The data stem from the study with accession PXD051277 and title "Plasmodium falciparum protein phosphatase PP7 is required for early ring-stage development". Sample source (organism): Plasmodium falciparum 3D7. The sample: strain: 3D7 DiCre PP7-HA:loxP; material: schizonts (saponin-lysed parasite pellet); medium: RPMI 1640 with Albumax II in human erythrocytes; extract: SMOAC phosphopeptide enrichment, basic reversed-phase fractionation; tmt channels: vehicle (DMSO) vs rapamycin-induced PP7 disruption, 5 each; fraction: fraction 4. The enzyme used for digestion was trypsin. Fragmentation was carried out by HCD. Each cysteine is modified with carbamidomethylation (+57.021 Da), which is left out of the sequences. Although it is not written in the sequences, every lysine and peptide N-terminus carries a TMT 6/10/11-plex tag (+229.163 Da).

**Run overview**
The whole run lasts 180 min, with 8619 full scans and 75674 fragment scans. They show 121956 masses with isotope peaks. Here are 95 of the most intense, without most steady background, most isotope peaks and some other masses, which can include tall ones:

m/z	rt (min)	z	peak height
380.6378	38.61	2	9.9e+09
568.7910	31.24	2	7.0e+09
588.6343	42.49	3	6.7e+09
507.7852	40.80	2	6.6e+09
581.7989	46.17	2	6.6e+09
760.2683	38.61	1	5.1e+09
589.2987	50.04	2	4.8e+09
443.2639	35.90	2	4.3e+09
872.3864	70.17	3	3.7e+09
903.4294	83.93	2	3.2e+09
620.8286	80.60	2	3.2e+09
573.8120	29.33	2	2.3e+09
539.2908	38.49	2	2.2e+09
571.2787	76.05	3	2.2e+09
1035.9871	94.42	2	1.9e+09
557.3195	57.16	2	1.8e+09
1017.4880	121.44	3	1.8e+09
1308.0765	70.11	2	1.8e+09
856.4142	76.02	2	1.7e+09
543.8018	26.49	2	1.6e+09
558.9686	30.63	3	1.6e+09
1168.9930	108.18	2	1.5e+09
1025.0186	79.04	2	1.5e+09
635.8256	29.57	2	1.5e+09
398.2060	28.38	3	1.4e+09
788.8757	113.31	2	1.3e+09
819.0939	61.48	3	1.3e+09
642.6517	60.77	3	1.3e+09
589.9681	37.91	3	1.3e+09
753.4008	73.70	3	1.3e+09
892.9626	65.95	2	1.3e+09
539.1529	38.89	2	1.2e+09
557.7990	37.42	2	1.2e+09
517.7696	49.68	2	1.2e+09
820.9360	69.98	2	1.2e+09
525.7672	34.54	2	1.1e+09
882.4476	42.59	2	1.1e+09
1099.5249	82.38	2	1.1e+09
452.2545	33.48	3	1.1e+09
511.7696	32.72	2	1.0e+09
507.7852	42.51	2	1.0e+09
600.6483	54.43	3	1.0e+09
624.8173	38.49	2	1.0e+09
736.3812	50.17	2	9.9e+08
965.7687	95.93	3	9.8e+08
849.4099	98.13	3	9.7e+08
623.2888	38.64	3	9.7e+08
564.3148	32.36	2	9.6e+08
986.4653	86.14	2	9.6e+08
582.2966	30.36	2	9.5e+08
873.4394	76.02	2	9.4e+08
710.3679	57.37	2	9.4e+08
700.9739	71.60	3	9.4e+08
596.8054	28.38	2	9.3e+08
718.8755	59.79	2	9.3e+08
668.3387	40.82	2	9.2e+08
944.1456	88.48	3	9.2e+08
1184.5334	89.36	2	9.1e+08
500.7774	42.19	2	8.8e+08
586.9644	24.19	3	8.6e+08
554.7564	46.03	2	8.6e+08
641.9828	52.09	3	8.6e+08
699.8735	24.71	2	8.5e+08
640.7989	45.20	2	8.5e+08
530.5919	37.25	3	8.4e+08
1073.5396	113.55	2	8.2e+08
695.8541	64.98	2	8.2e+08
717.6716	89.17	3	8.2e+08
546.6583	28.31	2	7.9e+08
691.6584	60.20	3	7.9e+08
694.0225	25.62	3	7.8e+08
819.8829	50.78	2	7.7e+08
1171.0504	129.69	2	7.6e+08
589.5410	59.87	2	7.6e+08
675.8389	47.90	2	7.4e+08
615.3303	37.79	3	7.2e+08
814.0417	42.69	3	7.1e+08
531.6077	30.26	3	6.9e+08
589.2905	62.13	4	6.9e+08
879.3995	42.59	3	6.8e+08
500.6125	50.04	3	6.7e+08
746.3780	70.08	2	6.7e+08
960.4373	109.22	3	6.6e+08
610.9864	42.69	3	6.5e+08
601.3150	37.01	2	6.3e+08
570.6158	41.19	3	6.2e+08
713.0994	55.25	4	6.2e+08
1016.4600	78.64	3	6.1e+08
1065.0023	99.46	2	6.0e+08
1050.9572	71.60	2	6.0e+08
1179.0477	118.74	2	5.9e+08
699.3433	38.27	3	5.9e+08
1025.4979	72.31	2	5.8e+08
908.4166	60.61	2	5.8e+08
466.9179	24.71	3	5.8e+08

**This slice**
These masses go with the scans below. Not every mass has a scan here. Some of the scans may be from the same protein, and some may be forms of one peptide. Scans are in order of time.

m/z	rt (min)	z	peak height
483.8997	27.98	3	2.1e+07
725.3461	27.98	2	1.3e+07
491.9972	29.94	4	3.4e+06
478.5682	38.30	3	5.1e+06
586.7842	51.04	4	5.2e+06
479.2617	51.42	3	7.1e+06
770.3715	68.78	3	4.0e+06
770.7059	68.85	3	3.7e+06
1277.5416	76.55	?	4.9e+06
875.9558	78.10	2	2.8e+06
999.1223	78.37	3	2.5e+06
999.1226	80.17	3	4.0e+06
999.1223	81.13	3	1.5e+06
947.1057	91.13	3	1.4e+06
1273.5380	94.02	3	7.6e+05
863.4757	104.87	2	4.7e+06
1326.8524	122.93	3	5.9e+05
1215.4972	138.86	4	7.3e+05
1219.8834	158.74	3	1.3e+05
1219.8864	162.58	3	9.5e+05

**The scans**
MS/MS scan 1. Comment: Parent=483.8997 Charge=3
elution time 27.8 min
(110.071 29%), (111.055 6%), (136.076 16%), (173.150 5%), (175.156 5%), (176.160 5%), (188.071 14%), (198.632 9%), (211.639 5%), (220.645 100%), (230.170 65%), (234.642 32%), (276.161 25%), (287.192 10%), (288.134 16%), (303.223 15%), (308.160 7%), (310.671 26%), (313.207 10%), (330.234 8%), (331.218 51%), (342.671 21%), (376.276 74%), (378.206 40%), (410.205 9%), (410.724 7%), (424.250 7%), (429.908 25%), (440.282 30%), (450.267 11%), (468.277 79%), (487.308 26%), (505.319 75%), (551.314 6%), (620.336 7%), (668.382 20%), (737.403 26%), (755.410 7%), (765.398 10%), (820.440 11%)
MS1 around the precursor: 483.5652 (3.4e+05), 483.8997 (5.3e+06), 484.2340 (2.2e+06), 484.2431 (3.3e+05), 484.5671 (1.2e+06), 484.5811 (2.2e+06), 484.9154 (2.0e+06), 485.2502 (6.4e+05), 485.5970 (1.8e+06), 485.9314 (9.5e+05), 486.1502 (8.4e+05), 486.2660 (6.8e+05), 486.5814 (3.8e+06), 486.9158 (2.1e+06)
Ions assigned:
y(1) +K	376.276
y(2) +E	505.319
y(3) +Y	668.382
b(1) +T	331.218
b(2) +H	468.277
b(2) 2+	234.642
b(3) 2+ +M[Oxidation]	308.160
y(2)-H2O	487.308
y(4)-H3PO4	737.403
b(2)-H2O	450.267
b(3)-CH4SO	551.314
b(4)-H3PO4 2+	342.671
a(1)	303.223
a(2)	440.282
immonium H	110.071
immonium Y	136.076
cleaved tag	230.170
Putative peptide: THM[Oxidation]S[Phospho]YEK (99%)
Protein: Bromodomain protein, putative (PF3D7_0110500, Q8I240)

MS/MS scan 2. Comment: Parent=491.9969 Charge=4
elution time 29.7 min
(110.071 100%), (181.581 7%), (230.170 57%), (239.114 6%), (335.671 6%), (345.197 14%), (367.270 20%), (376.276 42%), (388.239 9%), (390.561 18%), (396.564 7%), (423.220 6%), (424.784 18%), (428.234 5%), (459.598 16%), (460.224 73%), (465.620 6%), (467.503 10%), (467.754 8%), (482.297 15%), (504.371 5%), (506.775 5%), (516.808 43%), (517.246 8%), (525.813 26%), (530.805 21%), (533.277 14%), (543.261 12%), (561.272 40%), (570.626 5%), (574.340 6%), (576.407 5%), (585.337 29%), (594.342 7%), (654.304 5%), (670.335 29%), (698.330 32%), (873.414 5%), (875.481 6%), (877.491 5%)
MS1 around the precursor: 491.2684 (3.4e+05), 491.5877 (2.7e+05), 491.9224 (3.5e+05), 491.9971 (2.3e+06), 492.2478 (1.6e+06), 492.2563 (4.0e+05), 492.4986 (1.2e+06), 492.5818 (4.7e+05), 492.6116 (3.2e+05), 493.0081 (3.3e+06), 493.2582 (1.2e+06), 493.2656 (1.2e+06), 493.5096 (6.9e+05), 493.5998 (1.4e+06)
Ions assigned:
y(1) +K	376.276
y(2) 2+ +K	367.270
y(3) 2+ +D	424.784
y(4) 2+ +D	482.297
y(6) 3+ +HS[Phospho]	423.220
b(1) +D	345.197
b(2) +D	460.224
b(3) +T	561.272
b(4) +H	698.330
y(5)-H3PO4 2+	516.808
y(6)-H3PO4 2+	585.337
b(3)-H2O	543.261
a(3)	533.277
a(4)	670.335
precursor-H3PO4 4+	467.503
int(TH)	239.114
immonium H	110.071
cleaved tag	230.170
precursor-H3PO4 4+ isotope	467.754
Putative peptide: DDTHHS[Phospho]DDKK (99%)
Protein: Bromodomain protein, putative (PF3D7_0110500, Q8I240)

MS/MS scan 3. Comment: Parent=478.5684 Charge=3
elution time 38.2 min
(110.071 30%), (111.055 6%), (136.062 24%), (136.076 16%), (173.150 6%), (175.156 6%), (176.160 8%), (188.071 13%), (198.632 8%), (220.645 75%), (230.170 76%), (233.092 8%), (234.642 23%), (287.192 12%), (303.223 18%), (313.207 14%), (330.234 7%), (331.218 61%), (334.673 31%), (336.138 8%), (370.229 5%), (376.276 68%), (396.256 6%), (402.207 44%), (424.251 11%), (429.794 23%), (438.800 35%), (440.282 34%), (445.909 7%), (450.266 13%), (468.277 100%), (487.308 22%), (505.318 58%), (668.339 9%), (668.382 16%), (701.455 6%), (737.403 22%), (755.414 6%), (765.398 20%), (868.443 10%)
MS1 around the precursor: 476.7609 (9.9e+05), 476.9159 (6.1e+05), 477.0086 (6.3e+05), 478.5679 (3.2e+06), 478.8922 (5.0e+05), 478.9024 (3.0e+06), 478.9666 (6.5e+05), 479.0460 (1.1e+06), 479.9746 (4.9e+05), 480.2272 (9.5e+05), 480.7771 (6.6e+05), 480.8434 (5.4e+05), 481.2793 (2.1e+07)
Relative to scan 1, the neutral mass is about 15.99 Da lighter. The peaks in common include that scan's b(1), b(2), b(2) 2+, y(1), y(2) and y(3).
Ions assigned:
y(1) +K	376.276
y(2) +E	505.318
y(3) +Y	668.382
b(1) +T	331.218
b(2) +H	468.277
b(2) 2+	234.642
y(2)-H2O	487.308
y(4)-H3PO4	737.403
y(5)-H3PO4	868.443
b(2)-H2O	450.266
b(4)-H3PO4	668.339
b(4)-H3PO4 2+	334.673
a(1)	303.223
a(2)	440.282
precursor-H3PO4 3+	445.909
immonium H	110.071
immonium Y	136.076
cleaved tag	230.170
Putative peptide: THMS[Phospho]YEK (99%)
Protein: Bromodomain protein, putative (PF3D7_0110500, Q8I240)

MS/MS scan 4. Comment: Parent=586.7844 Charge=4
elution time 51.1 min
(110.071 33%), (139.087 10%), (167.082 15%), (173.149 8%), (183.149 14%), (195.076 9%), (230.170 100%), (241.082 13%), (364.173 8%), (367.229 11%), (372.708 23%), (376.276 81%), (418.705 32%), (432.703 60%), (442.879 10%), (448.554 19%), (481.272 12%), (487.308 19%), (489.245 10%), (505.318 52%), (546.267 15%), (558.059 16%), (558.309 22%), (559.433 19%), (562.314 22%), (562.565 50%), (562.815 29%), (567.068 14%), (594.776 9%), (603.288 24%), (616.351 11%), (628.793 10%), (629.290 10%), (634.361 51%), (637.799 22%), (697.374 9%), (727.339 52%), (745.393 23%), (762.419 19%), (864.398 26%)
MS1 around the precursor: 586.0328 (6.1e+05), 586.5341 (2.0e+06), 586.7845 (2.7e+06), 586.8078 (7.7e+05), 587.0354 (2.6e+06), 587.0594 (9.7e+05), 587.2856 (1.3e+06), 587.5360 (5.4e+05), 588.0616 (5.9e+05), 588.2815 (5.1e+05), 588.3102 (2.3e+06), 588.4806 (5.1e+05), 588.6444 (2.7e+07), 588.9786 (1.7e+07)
Ions assigned:
y(1) +K	376.276
y(2) +E	505.318
y(3) +E	634.361
y(4) +Q	762.419
b(1) +H	367.229
b(2) +N	481.272
b(4) +MD	727.339
b(4) 2+	364.173
b(5) +H	864.398
b(5) 2+	432.703
b(6) 2+ +I	489.245
b(7) 2+ +N	546.267
b(8) 2+ +N	603.288
y(2)-H2O	487.308
y(3)-H2O	616.351
y(4)-NH3	745.393
y(4)-H2O 2+	372.708
b(8)-NH3 2+	594.776
b(9)-H3PO4 2+	637.799
immonium H	110.071
cleaved tag	230.170
Putative peptide: HNMDHINNS[Phospho]PIQEEK (99%)
Protein: Bromodomain protein, putative (PF3D7_0110500, Q8I240)

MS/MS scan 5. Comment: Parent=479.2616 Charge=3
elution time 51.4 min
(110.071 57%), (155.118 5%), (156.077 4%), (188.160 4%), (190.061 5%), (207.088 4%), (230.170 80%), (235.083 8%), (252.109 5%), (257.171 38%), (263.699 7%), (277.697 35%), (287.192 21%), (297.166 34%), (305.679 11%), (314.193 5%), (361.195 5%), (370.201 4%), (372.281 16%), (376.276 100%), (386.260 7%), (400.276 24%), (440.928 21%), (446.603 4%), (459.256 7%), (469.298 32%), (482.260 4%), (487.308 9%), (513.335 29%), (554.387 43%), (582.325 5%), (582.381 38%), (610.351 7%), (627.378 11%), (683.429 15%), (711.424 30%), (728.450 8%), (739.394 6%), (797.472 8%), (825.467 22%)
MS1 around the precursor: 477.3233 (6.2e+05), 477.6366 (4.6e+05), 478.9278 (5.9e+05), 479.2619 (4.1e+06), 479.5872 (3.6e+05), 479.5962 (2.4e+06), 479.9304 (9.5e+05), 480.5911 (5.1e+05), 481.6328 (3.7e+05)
Ions assigned:
y(1) +K	376.276
y(2) +H	513.335
y(2) 2+	257.171
y(3) +N	627.378
y(3) 2+	314.193
b(1) +G	287.192
b(2) +L	400.276
y(3)-NH3	610.351
y(3)-NH3 2+	305.679
y(4)-NH3	739.394
y(4)-NH3 2+	370.201
b(3)-H3PO4	469.298
b(4)-H3PO4	582.381
b(5)-H3PO4	711.424
b(6)-H3PO4	825.467
a(2)	372.281
precursor-H3PO4 3+	446.603
int(NH)	252.109
immonium H	110.071
cleaved tag	230.170
Putative peptide: GLS[Phospho]LENHK (99%)
Protein: Bromodomain protein, putative (PF3D7_0110500, Q8I240)

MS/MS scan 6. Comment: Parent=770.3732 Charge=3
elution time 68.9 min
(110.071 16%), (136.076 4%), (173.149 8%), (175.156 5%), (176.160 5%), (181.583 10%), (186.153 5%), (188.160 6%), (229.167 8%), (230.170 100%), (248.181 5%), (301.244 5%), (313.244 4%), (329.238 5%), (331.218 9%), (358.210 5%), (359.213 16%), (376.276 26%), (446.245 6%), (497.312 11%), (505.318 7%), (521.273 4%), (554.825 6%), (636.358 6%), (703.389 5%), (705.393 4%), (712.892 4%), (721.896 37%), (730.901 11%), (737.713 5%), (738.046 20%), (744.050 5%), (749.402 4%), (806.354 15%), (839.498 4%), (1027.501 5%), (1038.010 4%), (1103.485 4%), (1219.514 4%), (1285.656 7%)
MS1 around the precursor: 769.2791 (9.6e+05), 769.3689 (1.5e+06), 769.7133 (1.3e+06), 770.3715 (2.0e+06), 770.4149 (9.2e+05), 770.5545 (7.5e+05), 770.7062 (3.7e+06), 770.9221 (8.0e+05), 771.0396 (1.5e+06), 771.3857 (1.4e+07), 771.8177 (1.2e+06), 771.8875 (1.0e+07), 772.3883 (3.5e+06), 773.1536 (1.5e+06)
Ions assigned:
y(1) +K	376.276
y(2) +E	505.318
y(3) +M	636.358
y(4) 2+ +K	497.312
y(5) 2+ +D	554.825
b(1) +E	359.213
b(2) +S	446.245
b(5) +MND	806.354
y(8)-H3PO4 2+	703.389
b(8)-H3PO4	1103.485
a(1)	331.218
precursor-H3PO4 3+	737.713
cleaved tag	230.170
Putative peptide: ESMNDLS[Phospho]DDKMEK (99%)
Protein: Bromodomain protein, putative (PF3D7_0110500, Q8I240)

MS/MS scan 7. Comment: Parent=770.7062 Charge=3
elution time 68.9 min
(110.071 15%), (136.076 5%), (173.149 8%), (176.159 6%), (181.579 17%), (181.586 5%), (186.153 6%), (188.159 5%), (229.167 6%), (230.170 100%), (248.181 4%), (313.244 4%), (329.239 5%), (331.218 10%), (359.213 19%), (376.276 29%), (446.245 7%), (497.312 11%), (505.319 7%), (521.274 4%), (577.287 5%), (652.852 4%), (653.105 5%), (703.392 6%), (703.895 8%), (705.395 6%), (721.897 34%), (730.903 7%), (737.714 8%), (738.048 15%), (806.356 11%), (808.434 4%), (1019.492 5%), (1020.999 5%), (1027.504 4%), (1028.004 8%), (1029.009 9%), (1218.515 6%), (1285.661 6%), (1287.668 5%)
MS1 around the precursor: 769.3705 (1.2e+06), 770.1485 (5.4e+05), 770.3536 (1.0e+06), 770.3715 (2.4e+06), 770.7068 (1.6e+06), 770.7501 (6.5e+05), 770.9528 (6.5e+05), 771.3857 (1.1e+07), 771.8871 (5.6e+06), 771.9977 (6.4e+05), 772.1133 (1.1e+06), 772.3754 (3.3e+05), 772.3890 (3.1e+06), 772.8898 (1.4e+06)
Ions assigned:
y(1) +K	376.276
y(2) +E	505.319
y(4) 2+ +KM	497.312
b(1) +E	359.213
b(2) +S	446.245
b(3) +M	577.287
b(5) +ND	806.356
y(8)-H3PO4 2+	703.392
b(9)-H3PO4	1218.515
a(1)	331.218
precursor-H3PO4 3+	737.714
cleaved tag	230.170
y(8)-H3PO4 2+ isotope	703.895
precursor-H3PO4 3+ isotope	738.048
Putative peptide: ESMNDLS[Phospho]DDKMEK with an M+1 precursor (99%)
Protein: Bromodomain protein, putative (PF3D7_0110500, Q8I240)

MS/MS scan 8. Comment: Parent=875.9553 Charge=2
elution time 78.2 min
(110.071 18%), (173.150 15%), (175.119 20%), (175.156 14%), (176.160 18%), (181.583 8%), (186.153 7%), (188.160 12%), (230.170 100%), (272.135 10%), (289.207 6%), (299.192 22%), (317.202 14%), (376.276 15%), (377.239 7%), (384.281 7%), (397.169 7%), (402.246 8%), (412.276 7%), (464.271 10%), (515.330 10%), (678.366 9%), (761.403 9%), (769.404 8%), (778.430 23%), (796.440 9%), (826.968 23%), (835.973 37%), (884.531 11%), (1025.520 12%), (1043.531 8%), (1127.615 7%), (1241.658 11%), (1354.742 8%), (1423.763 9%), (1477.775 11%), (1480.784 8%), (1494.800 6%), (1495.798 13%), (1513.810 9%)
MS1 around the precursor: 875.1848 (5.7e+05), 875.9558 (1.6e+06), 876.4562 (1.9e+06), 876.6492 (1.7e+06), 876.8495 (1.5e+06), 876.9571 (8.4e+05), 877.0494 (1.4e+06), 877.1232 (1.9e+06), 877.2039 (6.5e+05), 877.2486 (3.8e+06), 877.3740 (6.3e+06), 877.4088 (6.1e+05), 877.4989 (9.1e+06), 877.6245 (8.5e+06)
Ions assigned:
y(1) +R	175.119
y(3) +LN	402.246
y(4) +I	515.330
y(7) +QQI	884.531
y(9) +NE	1127.615
y(10) +N	1241.658
y(11) +I	1354.742
b(1) +S[Phospho]	397.169
y(2)-NH3	272.135
b(2)-H3PO4	412.276
b(5)-H3PO4	769.404
b(7)-H3PO4	1025.520
precursor-H3PO4 2+	826.968
cleaved tag	230.170
Putative peptide: S[Phospho]INNEQQIILNR (99%)
Protein: Bromodomain protein, putative (PF3D7_0110500, Q8I240)

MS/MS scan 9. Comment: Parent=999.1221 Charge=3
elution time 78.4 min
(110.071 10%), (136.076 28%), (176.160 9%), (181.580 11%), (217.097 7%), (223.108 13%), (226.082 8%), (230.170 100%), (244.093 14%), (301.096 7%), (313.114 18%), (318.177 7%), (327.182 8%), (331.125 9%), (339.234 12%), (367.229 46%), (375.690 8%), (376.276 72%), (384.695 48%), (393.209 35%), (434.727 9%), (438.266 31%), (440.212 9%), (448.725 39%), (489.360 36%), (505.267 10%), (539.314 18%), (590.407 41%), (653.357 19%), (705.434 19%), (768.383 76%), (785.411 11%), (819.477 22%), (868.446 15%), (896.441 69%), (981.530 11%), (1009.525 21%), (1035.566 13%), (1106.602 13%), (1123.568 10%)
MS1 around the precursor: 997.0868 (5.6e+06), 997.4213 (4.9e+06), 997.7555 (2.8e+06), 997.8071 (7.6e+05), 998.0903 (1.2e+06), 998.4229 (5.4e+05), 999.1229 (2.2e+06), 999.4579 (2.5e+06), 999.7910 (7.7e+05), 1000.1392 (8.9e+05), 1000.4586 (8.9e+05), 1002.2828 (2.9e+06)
Ions assigned:
y(1) +K	376.276
y(2) +L	489.360
y(3) +T	590.407
y(4) +D	705.434
y(5) +N	819.477
b(1) +H	367.229
b(2) +A	438.266
b(3) +T	539.314
b(4) +N	653.357
b(4) 2+	327.182
b(5) +D	768.383
b(5) 2+	384.695
b(6) +Q	896.441
b(6) 2+	448.725
b(7) +I	1009.525
b(7) 2+	505.267
b(8) +N	1123.568
y(7)-H3PO4	1035.566
y(8)-H3PO4	1106.602
b(4)-H2O 2+	318.177
b(5)-H2O 2+	375.690
b(6)-NH3 2+	440.212
a(1)	339.234
a(6)	868.446
a(7)	981.530
int(DQ)	244.093
int(TND-H2O)	313.114
int(TND)	331.125
immonium H	110.071
immonium Y	136.076
cleaved tag	230.170
Putative peptide: HATNDQINESYECAS[Phospho]FNDTLK (98%)
Protein: Bromodomain protein, putative (PF3D7_0110500, Q8I240)

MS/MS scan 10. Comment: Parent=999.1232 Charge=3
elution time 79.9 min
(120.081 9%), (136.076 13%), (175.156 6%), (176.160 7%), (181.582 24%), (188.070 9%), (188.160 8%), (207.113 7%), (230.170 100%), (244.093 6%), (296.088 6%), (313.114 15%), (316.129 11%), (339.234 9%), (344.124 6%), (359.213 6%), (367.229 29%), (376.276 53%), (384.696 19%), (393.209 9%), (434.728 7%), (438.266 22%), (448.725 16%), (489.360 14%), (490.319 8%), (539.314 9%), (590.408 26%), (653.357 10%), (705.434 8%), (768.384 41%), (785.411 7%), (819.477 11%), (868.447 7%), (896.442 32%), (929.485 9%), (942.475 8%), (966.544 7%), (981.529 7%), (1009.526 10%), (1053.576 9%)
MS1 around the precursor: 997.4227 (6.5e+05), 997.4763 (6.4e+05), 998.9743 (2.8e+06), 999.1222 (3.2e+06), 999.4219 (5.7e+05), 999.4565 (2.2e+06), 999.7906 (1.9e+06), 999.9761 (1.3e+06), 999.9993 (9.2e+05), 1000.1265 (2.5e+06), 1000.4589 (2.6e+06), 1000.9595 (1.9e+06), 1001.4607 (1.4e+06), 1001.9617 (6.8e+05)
The same precursor as scan 9, but 2 min later. A modification may sit on another residue here, which would move the fragments between the two sites. Shared peaks include that scan's b(6), b(6) 2+, b(7), y(1), y(2), y(3), y(4) and y(5).
Ions assigned:
y(1) +K	376.276
y(2) +L	489.360
y(3) +T	590.408
y(4) +D	705.434
y(5) +N	819.477
y(6) +F	966.544
y(7) +S	1053.576
b(1) +H	367.229
b(2) +A	438.266
b(3) +T	539.314
b(4) +N	653.357
b(5) +D	768.384
b(5) 2+	384.696
b(6) +Q	896.442
b(6) 2+	448.725
b(7) +I	1009.526
a(1)	339.234
a(6)	868.447
a(7)	981.529
int(DQ)	244.093
immonium F	120.081
immonium Y	136.076
cleaved tag	230.170
Putative peptide: HATNDQINES[Phospho]YECASFNDTLK (70%) or HATNDQINESY[Phospho]ECASFNDTLK (25%)
Positional isomers that this scan does not fully resolve.
Protein: Bromodomain protein, putative (PF3D7_0110500, Q8I240)

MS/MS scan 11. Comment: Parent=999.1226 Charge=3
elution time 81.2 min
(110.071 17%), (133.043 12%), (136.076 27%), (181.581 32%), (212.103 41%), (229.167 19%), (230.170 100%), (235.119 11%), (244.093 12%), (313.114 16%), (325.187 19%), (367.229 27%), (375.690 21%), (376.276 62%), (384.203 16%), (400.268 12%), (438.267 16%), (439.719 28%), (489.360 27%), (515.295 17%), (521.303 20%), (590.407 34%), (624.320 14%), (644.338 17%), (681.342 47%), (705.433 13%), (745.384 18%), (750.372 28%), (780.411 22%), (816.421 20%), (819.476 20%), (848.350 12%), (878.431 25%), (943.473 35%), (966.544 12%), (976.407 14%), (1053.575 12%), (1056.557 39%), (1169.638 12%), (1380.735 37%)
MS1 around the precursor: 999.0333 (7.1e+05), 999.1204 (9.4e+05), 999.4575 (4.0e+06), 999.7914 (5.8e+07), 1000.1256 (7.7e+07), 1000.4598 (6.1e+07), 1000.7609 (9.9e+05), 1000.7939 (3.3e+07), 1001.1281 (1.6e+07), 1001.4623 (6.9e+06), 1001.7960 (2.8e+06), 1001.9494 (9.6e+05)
The same precursor as scan 9, but 3 min later. A modification may sit on another residue here, which would move the fragments between the two sites. The peaks in common include scan 9's b(1), b(2), y(1), y(2), y(3), y(4) and y(5).
Ions assigned:
y(1) +K	376.276
y(2) +L	489.360
y(3) +T	590.407
y(4) +D	705.433
y(5) +N	819.476
y(6) +F	966.544
y(7) +S	1053.575
b(1) +H	367.229
b(2) +A	438.267
b(5) +T[Phospho]ND	848.350
b(6) +Q	976.407
b(3)-H3PO4	521.303
b(5)-H3PO4	750.372
b(5)-H3PO4 2+	375.690
b(6)-H3PO4	878.431
b(6)-H3PO4 2+	439.719
int(DQ)	244.093
immonium H	110.071
immonium C(cam)	133.043
immonium Y	136.076
cleaved tag	230.170
Putative peptide: HAT[Phospho]NDQINESYECASFNDTLK (99%)
Protein: Bromodomain protein, putative (PF3D7_0110500, Q8I240)

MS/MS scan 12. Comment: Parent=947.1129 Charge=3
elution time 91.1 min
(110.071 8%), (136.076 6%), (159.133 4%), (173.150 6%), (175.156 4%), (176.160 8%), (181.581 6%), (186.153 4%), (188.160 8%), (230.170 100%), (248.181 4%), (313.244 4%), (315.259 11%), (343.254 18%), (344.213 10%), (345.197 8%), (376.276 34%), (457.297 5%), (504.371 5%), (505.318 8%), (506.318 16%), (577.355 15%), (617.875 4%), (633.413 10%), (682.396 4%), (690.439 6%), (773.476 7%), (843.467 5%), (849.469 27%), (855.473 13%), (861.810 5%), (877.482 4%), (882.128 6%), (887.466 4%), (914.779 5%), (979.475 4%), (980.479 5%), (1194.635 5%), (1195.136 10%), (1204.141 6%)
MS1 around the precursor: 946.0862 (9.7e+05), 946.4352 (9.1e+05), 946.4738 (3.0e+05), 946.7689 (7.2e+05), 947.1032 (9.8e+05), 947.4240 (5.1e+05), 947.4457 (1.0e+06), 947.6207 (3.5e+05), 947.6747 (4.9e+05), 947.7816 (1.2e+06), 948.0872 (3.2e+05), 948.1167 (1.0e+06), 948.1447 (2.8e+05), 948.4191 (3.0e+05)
Ions assigned:
y(1) +K	376.276
y(2) +E	505.318
b(1) +N	344.213
b(2) +L	457.297
immonium H	110.071
cleaved tag	230.170
y(2) isotope	506.318
Putative peptide: NLHEFIDDKS[Phospho]T[Phospho]EGNDEK with an M+1 precursor (60%)
Protein: Bromodomain protein, putative (PF3D7_0110500, Q8I240), if the peptide is right

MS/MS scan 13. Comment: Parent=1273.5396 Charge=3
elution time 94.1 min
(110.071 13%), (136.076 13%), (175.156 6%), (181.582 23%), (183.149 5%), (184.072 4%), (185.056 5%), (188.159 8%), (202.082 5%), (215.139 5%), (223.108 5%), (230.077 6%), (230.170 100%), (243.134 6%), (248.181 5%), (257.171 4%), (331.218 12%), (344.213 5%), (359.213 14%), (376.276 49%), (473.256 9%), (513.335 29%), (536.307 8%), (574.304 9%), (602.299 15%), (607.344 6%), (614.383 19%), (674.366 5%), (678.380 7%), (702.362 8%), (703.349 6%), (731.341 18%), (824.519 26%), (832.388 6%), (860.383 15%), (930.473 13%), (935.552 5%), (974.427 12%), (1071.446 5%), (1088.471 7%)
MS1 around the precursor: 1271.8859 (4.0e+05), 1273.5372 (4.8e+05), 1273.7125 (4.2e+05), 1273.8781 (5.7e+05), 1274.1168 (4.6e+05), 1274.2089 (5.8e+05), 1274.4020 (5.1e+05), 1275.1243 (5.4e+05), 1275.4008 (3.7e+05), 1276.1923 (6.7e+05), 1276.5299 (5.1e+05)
Ions assigned:
y(1) +K	376.276
y(2) +H	513.335
y(2) 2+	257.171
y(3) +T	614.383
y(5) +PL	824.519
b(1) +E	359.213
b(2) +N	473.256
b(3) +E	602.299
b(4) +E	731.341
b(5) +E	860.383
b(6) +N	974.427
b(7) +N	1088.471
y(6)-H2O	935.552
b(7)-NH3	1071.446
a(1)	331.218
a(3)	574.304
a(4)	703.349
a(5)	832.388
int(NS-H2O)	184.072
int(NS)	202.082
int(LT)	215.139
int(DN)	230.077
int(IE)	243.134
immonium H	110.071
immonium Y	136.076
cleaved tag	230.170
Putative peptide: ENEEENNS[Phospho]DDDDDNDSYNSIEIEPLTHK (30%) or ENEEENNSDDDDDNDS[Phospho]YNSIEIEPLTHK (25%) or ENEEENNSDDDDDNDSYNS[Phospho]IEIEPLTHK (20%) or ENEEENNSDDDDDNDSY[Phospho]NSIEIEPLTHK (15%)
Positional isomers that this scan does not fully resolve.
Protein: Bromodomain protein, putative (PF3D7_0110500, Q8I240)

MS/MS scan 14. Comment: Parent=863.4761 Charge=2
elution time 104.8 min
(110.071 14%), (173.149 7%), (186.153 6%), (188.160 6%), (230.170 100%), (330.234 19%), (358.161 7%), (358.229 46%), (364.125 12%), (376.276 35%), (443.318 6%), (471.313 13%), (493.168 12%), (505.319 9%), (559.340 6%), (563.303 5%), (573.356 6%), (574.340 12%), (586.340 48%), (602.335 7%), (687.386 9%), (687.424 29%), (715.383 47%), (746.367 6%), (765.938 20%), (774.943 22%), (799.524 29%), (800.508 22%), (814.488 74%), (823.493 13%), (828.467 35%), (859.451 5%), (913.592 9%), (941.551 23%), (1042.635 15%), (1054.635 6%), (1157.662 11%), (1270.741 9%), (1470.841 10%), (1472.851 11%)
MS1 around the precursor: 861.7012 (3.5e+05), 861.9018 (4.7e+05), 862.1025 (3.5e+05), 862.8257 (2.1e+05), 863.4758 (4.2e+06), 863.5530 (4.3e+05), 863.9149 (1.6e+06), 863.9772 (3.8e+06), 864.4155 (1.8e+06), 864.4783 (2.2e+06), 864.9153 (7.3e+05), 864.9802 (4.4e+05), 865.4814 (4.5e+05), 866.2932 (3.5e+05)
Ions assigned:
y(1) +K	376.276
y(2) +E	505.319
b(1) +Q	358.229
b(2) +I	471.313
b(3) +D	586.340
b(4) +E	715.383
b(5) +I	828.467
b(6) +I	941.551
b(7) +I	1054.635
y(3)-H3PO4	574.340
y(4)-H3PO4	687.424
y(5)-H3PO4	800.508
y(6)-H3PO4	913.592
y(7)-H3PO4	1042.635
y(8)-H3PO4	1157.662
y(9)-H3PO4	1270.741
a(1)	330.234
a(2)	443.318
a(4)	687.386
precursor-H3PO4 2+	814.488
int(IDE)	358.161
cleaved tag	230.170
Putative peptide: QIDEIIIS[Phospho]EK (99%)
Protein: Bromodomain protein, putative (PF3D7_0110500, Q8I240)

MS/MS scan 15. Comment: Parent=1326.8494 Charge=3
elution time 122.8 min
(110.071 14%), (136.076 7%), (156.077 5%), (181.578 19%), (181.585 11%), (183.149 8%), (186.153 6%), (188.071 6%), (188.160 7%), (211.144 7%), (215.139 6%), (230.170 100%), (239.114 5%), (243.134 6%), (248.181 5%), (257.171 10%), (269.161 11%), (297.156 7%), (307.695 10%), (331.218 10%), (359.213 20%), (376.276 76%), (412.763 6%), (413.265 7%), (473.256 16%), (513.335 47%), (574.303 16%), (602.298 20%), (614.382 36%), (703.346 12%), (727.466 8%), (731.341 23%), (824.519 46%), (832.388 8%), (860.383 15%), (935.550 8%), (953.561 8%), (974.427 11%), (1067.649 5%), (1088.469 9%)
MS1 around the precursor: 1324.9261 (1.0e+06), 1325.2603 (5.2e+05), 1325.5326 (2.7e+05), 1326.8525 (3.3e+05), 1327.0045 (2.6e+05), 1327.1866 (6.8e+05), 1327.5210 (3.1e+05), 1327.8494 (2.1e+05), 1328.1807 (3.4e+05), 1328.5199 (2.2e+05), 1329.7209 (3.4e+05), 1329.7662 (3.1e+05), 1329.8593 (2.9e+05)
Ions assigned:
y(1) +K	376.276
y(2) +H	513.335
y(2) 2+	257.171
y(3) +T	614.382
y(3) 2+	307.695
y(4) +L	727.466
y(5) +P	824.519
y(5) 2+	412.763
y(6) +E	953.561
b(1) +E	359.213
b(2) +N	473.256
b(3) +E	602.298
b(4) +E	731.341
b(5) +E	860.383
b(6) +N	974.427
b(7) +N	1088.469
y(6)-H2O	935.550
a(1)	331.218
a(3)	574.303
a(4)	703.346
a(5)	832.388
int(PL-CO)	183.149
int(PL)	211.144
int(LT)	215.139
int(TH)	239.114
int(IE)	243.134
immonium H	110.071
immonium Y	136.076
cleaved tag	230.170
Putative peptide: ENEEENNS[Phospho]DDDDDNDS[Phospho]YNS[Phospho]IEIEPLTHK (35%) or ENEEENNS[Phospho]DDDDDNDSY[Phospho]NS[Phospho]IEIEPLTHK (20%) or ENEEENNS[Phospho]DDDDDNDS[Phospho]Y[Phospho]NSIEIEPLTHK (15%) or ENEEENNSDDDDDNDS[Phospho]Y[Phospho]NS[Phospho]IEIEPLTHK (10%)
Positional isomers that this scan does not fully resolve.
Protein: Bromodomain protein, putative (PF3D7_0110500, Q8I240)

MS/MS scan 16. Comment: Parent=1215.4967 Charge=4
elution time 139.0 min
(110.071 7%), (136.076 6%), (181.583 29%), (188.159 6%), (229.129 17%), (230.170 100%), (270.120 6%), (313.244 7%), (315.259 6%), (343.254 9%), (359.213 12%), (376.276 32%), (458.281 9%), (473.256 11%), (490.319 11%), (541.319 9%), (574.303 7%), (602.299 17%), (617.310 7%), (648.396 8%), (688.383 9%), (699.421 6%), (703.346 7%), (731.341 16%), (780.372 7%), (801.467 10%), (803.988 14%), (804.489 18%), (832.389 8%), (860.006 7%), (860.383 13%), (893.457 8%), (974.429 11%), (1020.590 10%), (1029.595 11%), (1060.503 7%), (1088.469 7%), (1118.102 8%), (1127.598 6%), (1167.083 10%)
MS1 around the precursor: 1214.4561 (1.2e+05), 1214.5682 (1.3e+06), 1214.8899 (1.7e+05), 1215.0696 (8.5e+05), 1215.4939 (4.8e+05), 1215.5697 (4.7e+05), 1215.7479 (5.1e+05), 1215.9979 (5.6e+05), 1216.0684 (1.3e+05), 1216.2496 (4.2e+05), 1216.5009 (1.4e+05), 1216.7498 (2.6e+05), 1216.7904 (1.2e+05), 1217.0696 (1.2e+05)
Ions assigned:
y(1) +K	376.276
y(2) +N	490.319
b(1) +E	359.213
b(2) +N	473.256
b(3) +E	602.299
b(4) +E	731.341
b(5) +E	860.383
b(6) +N	974.429
b(7) +N	1088.469
y(4)-H3PO4	688.383
y(5)-H3PO4	801.467
y(7)-H3PO4 2+	648.396
y(10)-H3PO4 2+	803.988
a(3)	574.303
a(4)	703.346
a(5)	832.389
immonium H	110.071
immonium Y	136.076
cleaved tag	230.170
y(10)-H3PO4 2+ isotope	804.489
Putative peptide: ENEEENNS[Phospho]DDDDDNDS[Phospho]YNS[Phospho]IEIEPLTHKLS[Phospho]ENK (35%) or ENEEENNS[Phospho]DDDDDNDSY[Phospho]NS[Phospho]IEIEPLTHKLS[Phospho]ENK (15%) or ENEEENNS[Phospho]DDDDDNDS[Phospho]Y[Phospho]NSIEIEPLTHKLS[Phospho]ENK (15%) or ENEEENNSDDDDDNDS[Phospho]Y[Phospho]NS[Phospho]IEIEPLTHKLS[Phospho]ENK (15%)
Positional isomers that this scan does not fully resolve.
Protein: Bromodomain protein, putative (PF3D7_0110500, Q8I240)

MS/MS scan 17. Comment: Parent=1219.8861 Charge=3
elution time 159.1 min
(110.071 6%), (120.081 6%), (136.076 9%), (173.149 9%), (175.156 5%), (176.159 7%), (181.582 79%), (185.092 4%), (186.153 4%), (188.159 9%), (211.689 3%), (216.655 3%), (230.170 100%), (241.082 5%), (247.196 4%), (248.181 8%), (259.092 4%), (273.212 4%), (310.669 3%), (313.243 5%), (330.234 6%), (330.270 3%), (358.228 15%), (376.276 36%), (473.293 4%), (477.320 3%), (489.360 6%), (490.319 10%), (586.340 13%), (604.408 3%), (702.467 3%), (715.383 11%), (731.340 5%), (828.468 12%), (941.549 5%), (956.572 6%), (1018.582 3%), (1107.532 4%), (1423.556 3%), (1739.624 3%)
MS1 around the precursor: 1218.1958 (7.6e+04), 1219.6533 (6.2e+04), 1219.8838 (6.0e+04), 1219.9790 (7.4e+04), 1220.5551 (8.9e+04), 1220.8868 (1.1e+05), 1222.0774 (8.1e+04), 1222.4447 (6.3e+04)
Ions assigned:
y(1) +K	376.276
y(2) +N	490.319
y(4) +VL	702.467
b(1) +Q	358.228
b(3) +ID	586.340
b(4) +E	715.383
b(5) +I	828.468
b(6) +I	941.549
y(2)-NH3	473.293
a(1)	330.234
cleaved tag	230.170
Putative peptide: QIDEIIIS[Phospho]EKES[Phospho]S[Phospho]QDS[Phospho]CTNVLNK (25%) or QIDEIIIS[Phospho]EKES[Phospho]SQDS[Phospho]CT[Phospho]NVLNK (15%) or QIDEIIIS[Phospho]EKESS[Phospho]QDS[Phospho]CT[Phospho]NVLNK (15%) or QIDEIIIS[Phospho]EKES[Phospho]S[Phospho]QDSCT[Phospho]NVLNK (15%)
Positional isomers that this scan does not fully resolve.
Protein: Bromodomain protein, putative (PF3D7_0110500, Q8I240), if the peptide is right

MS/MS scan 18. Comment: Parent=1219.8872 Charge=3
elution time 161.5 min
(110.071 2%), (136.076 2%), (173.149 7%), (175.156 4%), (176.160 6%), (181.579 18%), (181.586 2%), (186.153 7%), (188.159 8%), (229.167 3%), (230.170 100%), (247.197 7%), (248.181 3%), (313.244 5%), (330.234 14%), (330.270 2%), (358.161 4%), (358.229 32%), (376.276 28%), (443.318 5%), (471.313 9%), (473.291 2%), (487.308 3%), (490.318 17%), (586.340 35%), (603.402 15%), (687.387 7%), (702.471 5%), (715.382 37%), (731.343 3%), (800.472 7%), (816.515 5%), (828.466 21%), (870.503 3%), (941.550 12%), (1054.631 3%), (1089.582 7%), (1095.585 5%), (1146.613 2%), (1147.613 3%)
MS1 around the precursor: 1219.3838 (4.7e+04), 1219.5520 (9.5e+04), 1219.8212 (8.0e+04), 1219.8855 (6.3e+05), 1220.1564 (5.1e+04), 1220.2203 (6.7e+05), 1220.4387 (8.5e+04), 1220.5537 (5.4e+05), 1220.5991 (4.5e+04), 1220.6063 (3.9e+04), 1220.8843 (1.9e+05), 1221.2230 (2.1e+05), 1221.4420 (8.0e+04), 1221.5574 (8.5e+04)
Against scan 14, this peptide measures about 1931.70 Da heavier. Shared peaks include scan 14's b(1), b(2), b(3), b(4), b(5), b(6), b(7) and y(1).
Ions assigned:
y(1) +K	376.276
y(2) +N	490.318
y(3) +L	603.402
y(4) +V	702.471
y(5) +N	816.515
b(1) +Q	358.229
b(2) +I	471.313
b(3) +D	586.340
b(4) +E	715.382
b(5) +I	828.466
b(6) +I	941.550
b(7) +I	1054.631
y(2)-NH3	473.291
y(8)-H3PO4	1146.613
a(1)	330.234
a(2)	443.318
a(4)	687.387
a(5)	800.472
int(IDE)	358.161
int(EK)	487.308
cleaved tag	230.170
y(8)-H3PO4 isotope	1147.613
Putative peptide: QIDEIIIS[Phospho]EKES[Phospho]S[Phospho]QDS[Phospho]CTNVLNK (55%) or QIDEIIIS[Phospho]EKES[Phospho]S[Phospho]QDSCT[Phospho]NVLNK (35%)
Positional isomers that this scan does not fully resolve.
Protein: Bromodomain protein, putative (PF3D7_0110500, Q8I240)

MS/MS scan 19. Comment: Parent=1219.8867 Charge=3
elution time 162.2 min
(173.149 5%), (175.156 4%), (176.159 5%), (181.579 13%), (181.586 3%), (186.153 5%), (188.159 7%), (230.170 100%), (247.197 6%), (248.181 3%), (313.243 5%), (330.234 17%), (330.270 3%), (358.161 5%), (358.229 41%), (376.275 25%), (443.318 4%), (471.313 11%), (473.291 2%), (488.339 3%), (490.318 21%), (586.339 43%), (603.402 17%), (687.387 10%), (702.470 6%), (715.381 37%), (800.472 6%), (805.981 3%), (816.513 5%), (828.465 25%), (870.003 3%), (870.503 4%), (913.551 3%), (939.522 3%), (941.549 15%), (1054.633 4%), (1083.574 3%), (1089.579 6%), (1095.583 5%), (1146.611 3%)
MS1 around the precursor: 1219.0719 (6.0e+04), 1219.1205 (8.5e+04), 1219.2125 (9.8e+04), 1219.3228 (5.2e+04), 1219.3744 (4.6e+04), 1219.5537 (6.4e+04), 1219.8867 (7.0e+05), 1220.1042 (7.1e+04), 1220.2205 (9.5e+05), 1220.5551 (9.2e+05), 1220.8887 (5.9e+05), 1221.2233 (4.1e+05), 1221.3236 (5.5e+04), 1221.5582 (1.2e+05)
Against scan 14, this peptide measures about 1931.70 Da heavier. Shared peaks include scan 14's b(1), b(2), b(3), b(4), b(5), b(6), b(7) and y(1).
Ions assigned:
y(1) +K	376.275
y(2) +N	490.318
y(3) +L	603.402
y(4) +V	702.470
y(5) +N	816.513
b(1) +Q	358.229
b(2) +I	471.313
b(3) +D	586.339
b(4) +E	715.381
b(5) +I	828.465
b(6) +I	941.549
b(7) +I	1054.633
y(2)-NH3	473.291
y(8)-H3PO4	1146.611
b(11)-H3PO4 2+	870.003
a(1)	330.234
a(2)	443.318
a(4)	687.387
a(5)	800.472
a(6)	913.551
int(IDE)	358.161
cleaved tag	230.170
b(11)-H3PO4 2+ isotope	870.503
Putative peptide: QIDEIIIS[Phospho]EKES[Phospho]S[Phospho]QDS[Phospho]CTNVLNK (55%) or QIDEIIIS[Phospho]EKES[Phospho]S[Phospho]QDSCT[Phospho]NVLNK (35%)
Positional isomers that this scan does not fully resolve.
Protein: Bromodomain protein, putative (PF3D7_0110500, Q8I240)

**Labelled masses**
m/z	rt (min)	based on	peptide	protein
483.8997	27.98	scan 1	THM[Oxidation]S[Phospho]YEK	Bromodomain protein, putative (Q8I240)
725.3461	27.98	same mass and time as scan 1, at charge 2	THM[Oxidation]S[Phospho]YEK	Bromodomain protein, putative (Q8I240)
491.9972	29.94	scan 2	DDTHHS[Phospho]DDKK	Bromodomain protein, putative (Q8I240)
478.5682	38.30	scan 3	THMS[Phospho]YEK	Bromodomain protein, putative (Q8I240)
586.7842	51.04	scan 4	HNMDHINNS[Phospho]PIQEEK	Bromodomain protein, putative (Q8I240)
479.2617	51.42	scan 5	GLS[Phospho]LENHK	Bromodomain protein, putative (Q8I240)
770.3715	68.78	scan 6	ESMNDLS[Phospho]DDKMEK	Bromodomain protein, putative (Q8I240)
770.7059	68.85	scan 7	ESMNDLS[Phospho]DDKMEK with an M+1 precursor	Bromodomain protein, putative (Q8I240)
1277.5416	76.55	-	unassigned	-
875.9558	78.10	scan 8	S[Phospho]INNEQQIILNR	Bromodomain protein, putative (Q8I240)
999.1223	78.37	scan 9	HATNDQINESYECAS[Phospho]FNDTLK	Bromodomain protein, putative (Q8I240)
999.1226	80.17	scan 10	HATNDQINES[Phospho]YECASFNDTLK (site uncertain)	Bromodomain protein, putative (Q8I240)
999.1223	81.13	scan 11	HAT[Phospho]NDQINESYECASFNDTLK	Bromodomain protein, putative (Q8I240)
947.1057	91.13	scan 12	NLHEFIDDKS[Phospho]T[Phospho]EGNDEK with an M+1 precursor (uncertain)	Bromodomain protein, putative (Q8I240), if the peptide is right
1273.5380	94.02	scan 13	ENEEENNS[Phospho]DDDDDNDSYNSIEIEPLTHK (site uncertain)	Bromodomain protein, putative (Q8I240)
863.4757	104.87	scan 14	QIDEIIIS[Phospho]EK	Bromodomain protein, putative (Q8I240)
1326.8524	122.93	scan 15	ENEEENNS[Phospho]DDDDDNDS[Phospho]YNS[Phospho]IEIEPLTHK (site uncertain)	Bromodomain protein, putative (Q8I240)
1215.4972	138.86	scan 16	ENEEENNS[Phospho]DDDDDNDS[Phospho]YNS[Phospho]IEIEPLTHKLS[Phospho]ENK (site uncertain)	Bromodomain protein, putative (Q8I240)
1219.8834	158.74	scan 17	QIDEIIIS[Phospho]EKES[Phospho]S[Phospho]QDS[Phospho]CTNVLNK (only a guess)	Bromodomain protein, putative (Q8I240), if the peptide is right
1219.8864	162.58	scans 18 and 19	QIDEIIIS[Phospho]EKES[Phospho]S[Phospho]QDS[Phospho]CTNVLNK (site uncertain)	Bromodomain protein, putative (Q8I240)

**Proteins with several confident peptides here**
- Scans 1, 2, 3, 4, 5, 6, 7, 8, 9, 10, 11, 13, 14, 15, 16, 18 and 19: 11 peptides of Bromodomain protein, putative (PF3D7_0110500, Q8I240). These scans cover residues 369-381, 494-516, 665-709, 984-991, 1487-1493, 1498-1507, 1518-1532 and 1883-1903 of its 2285 residues. Scans 12 and 17 may belong here too.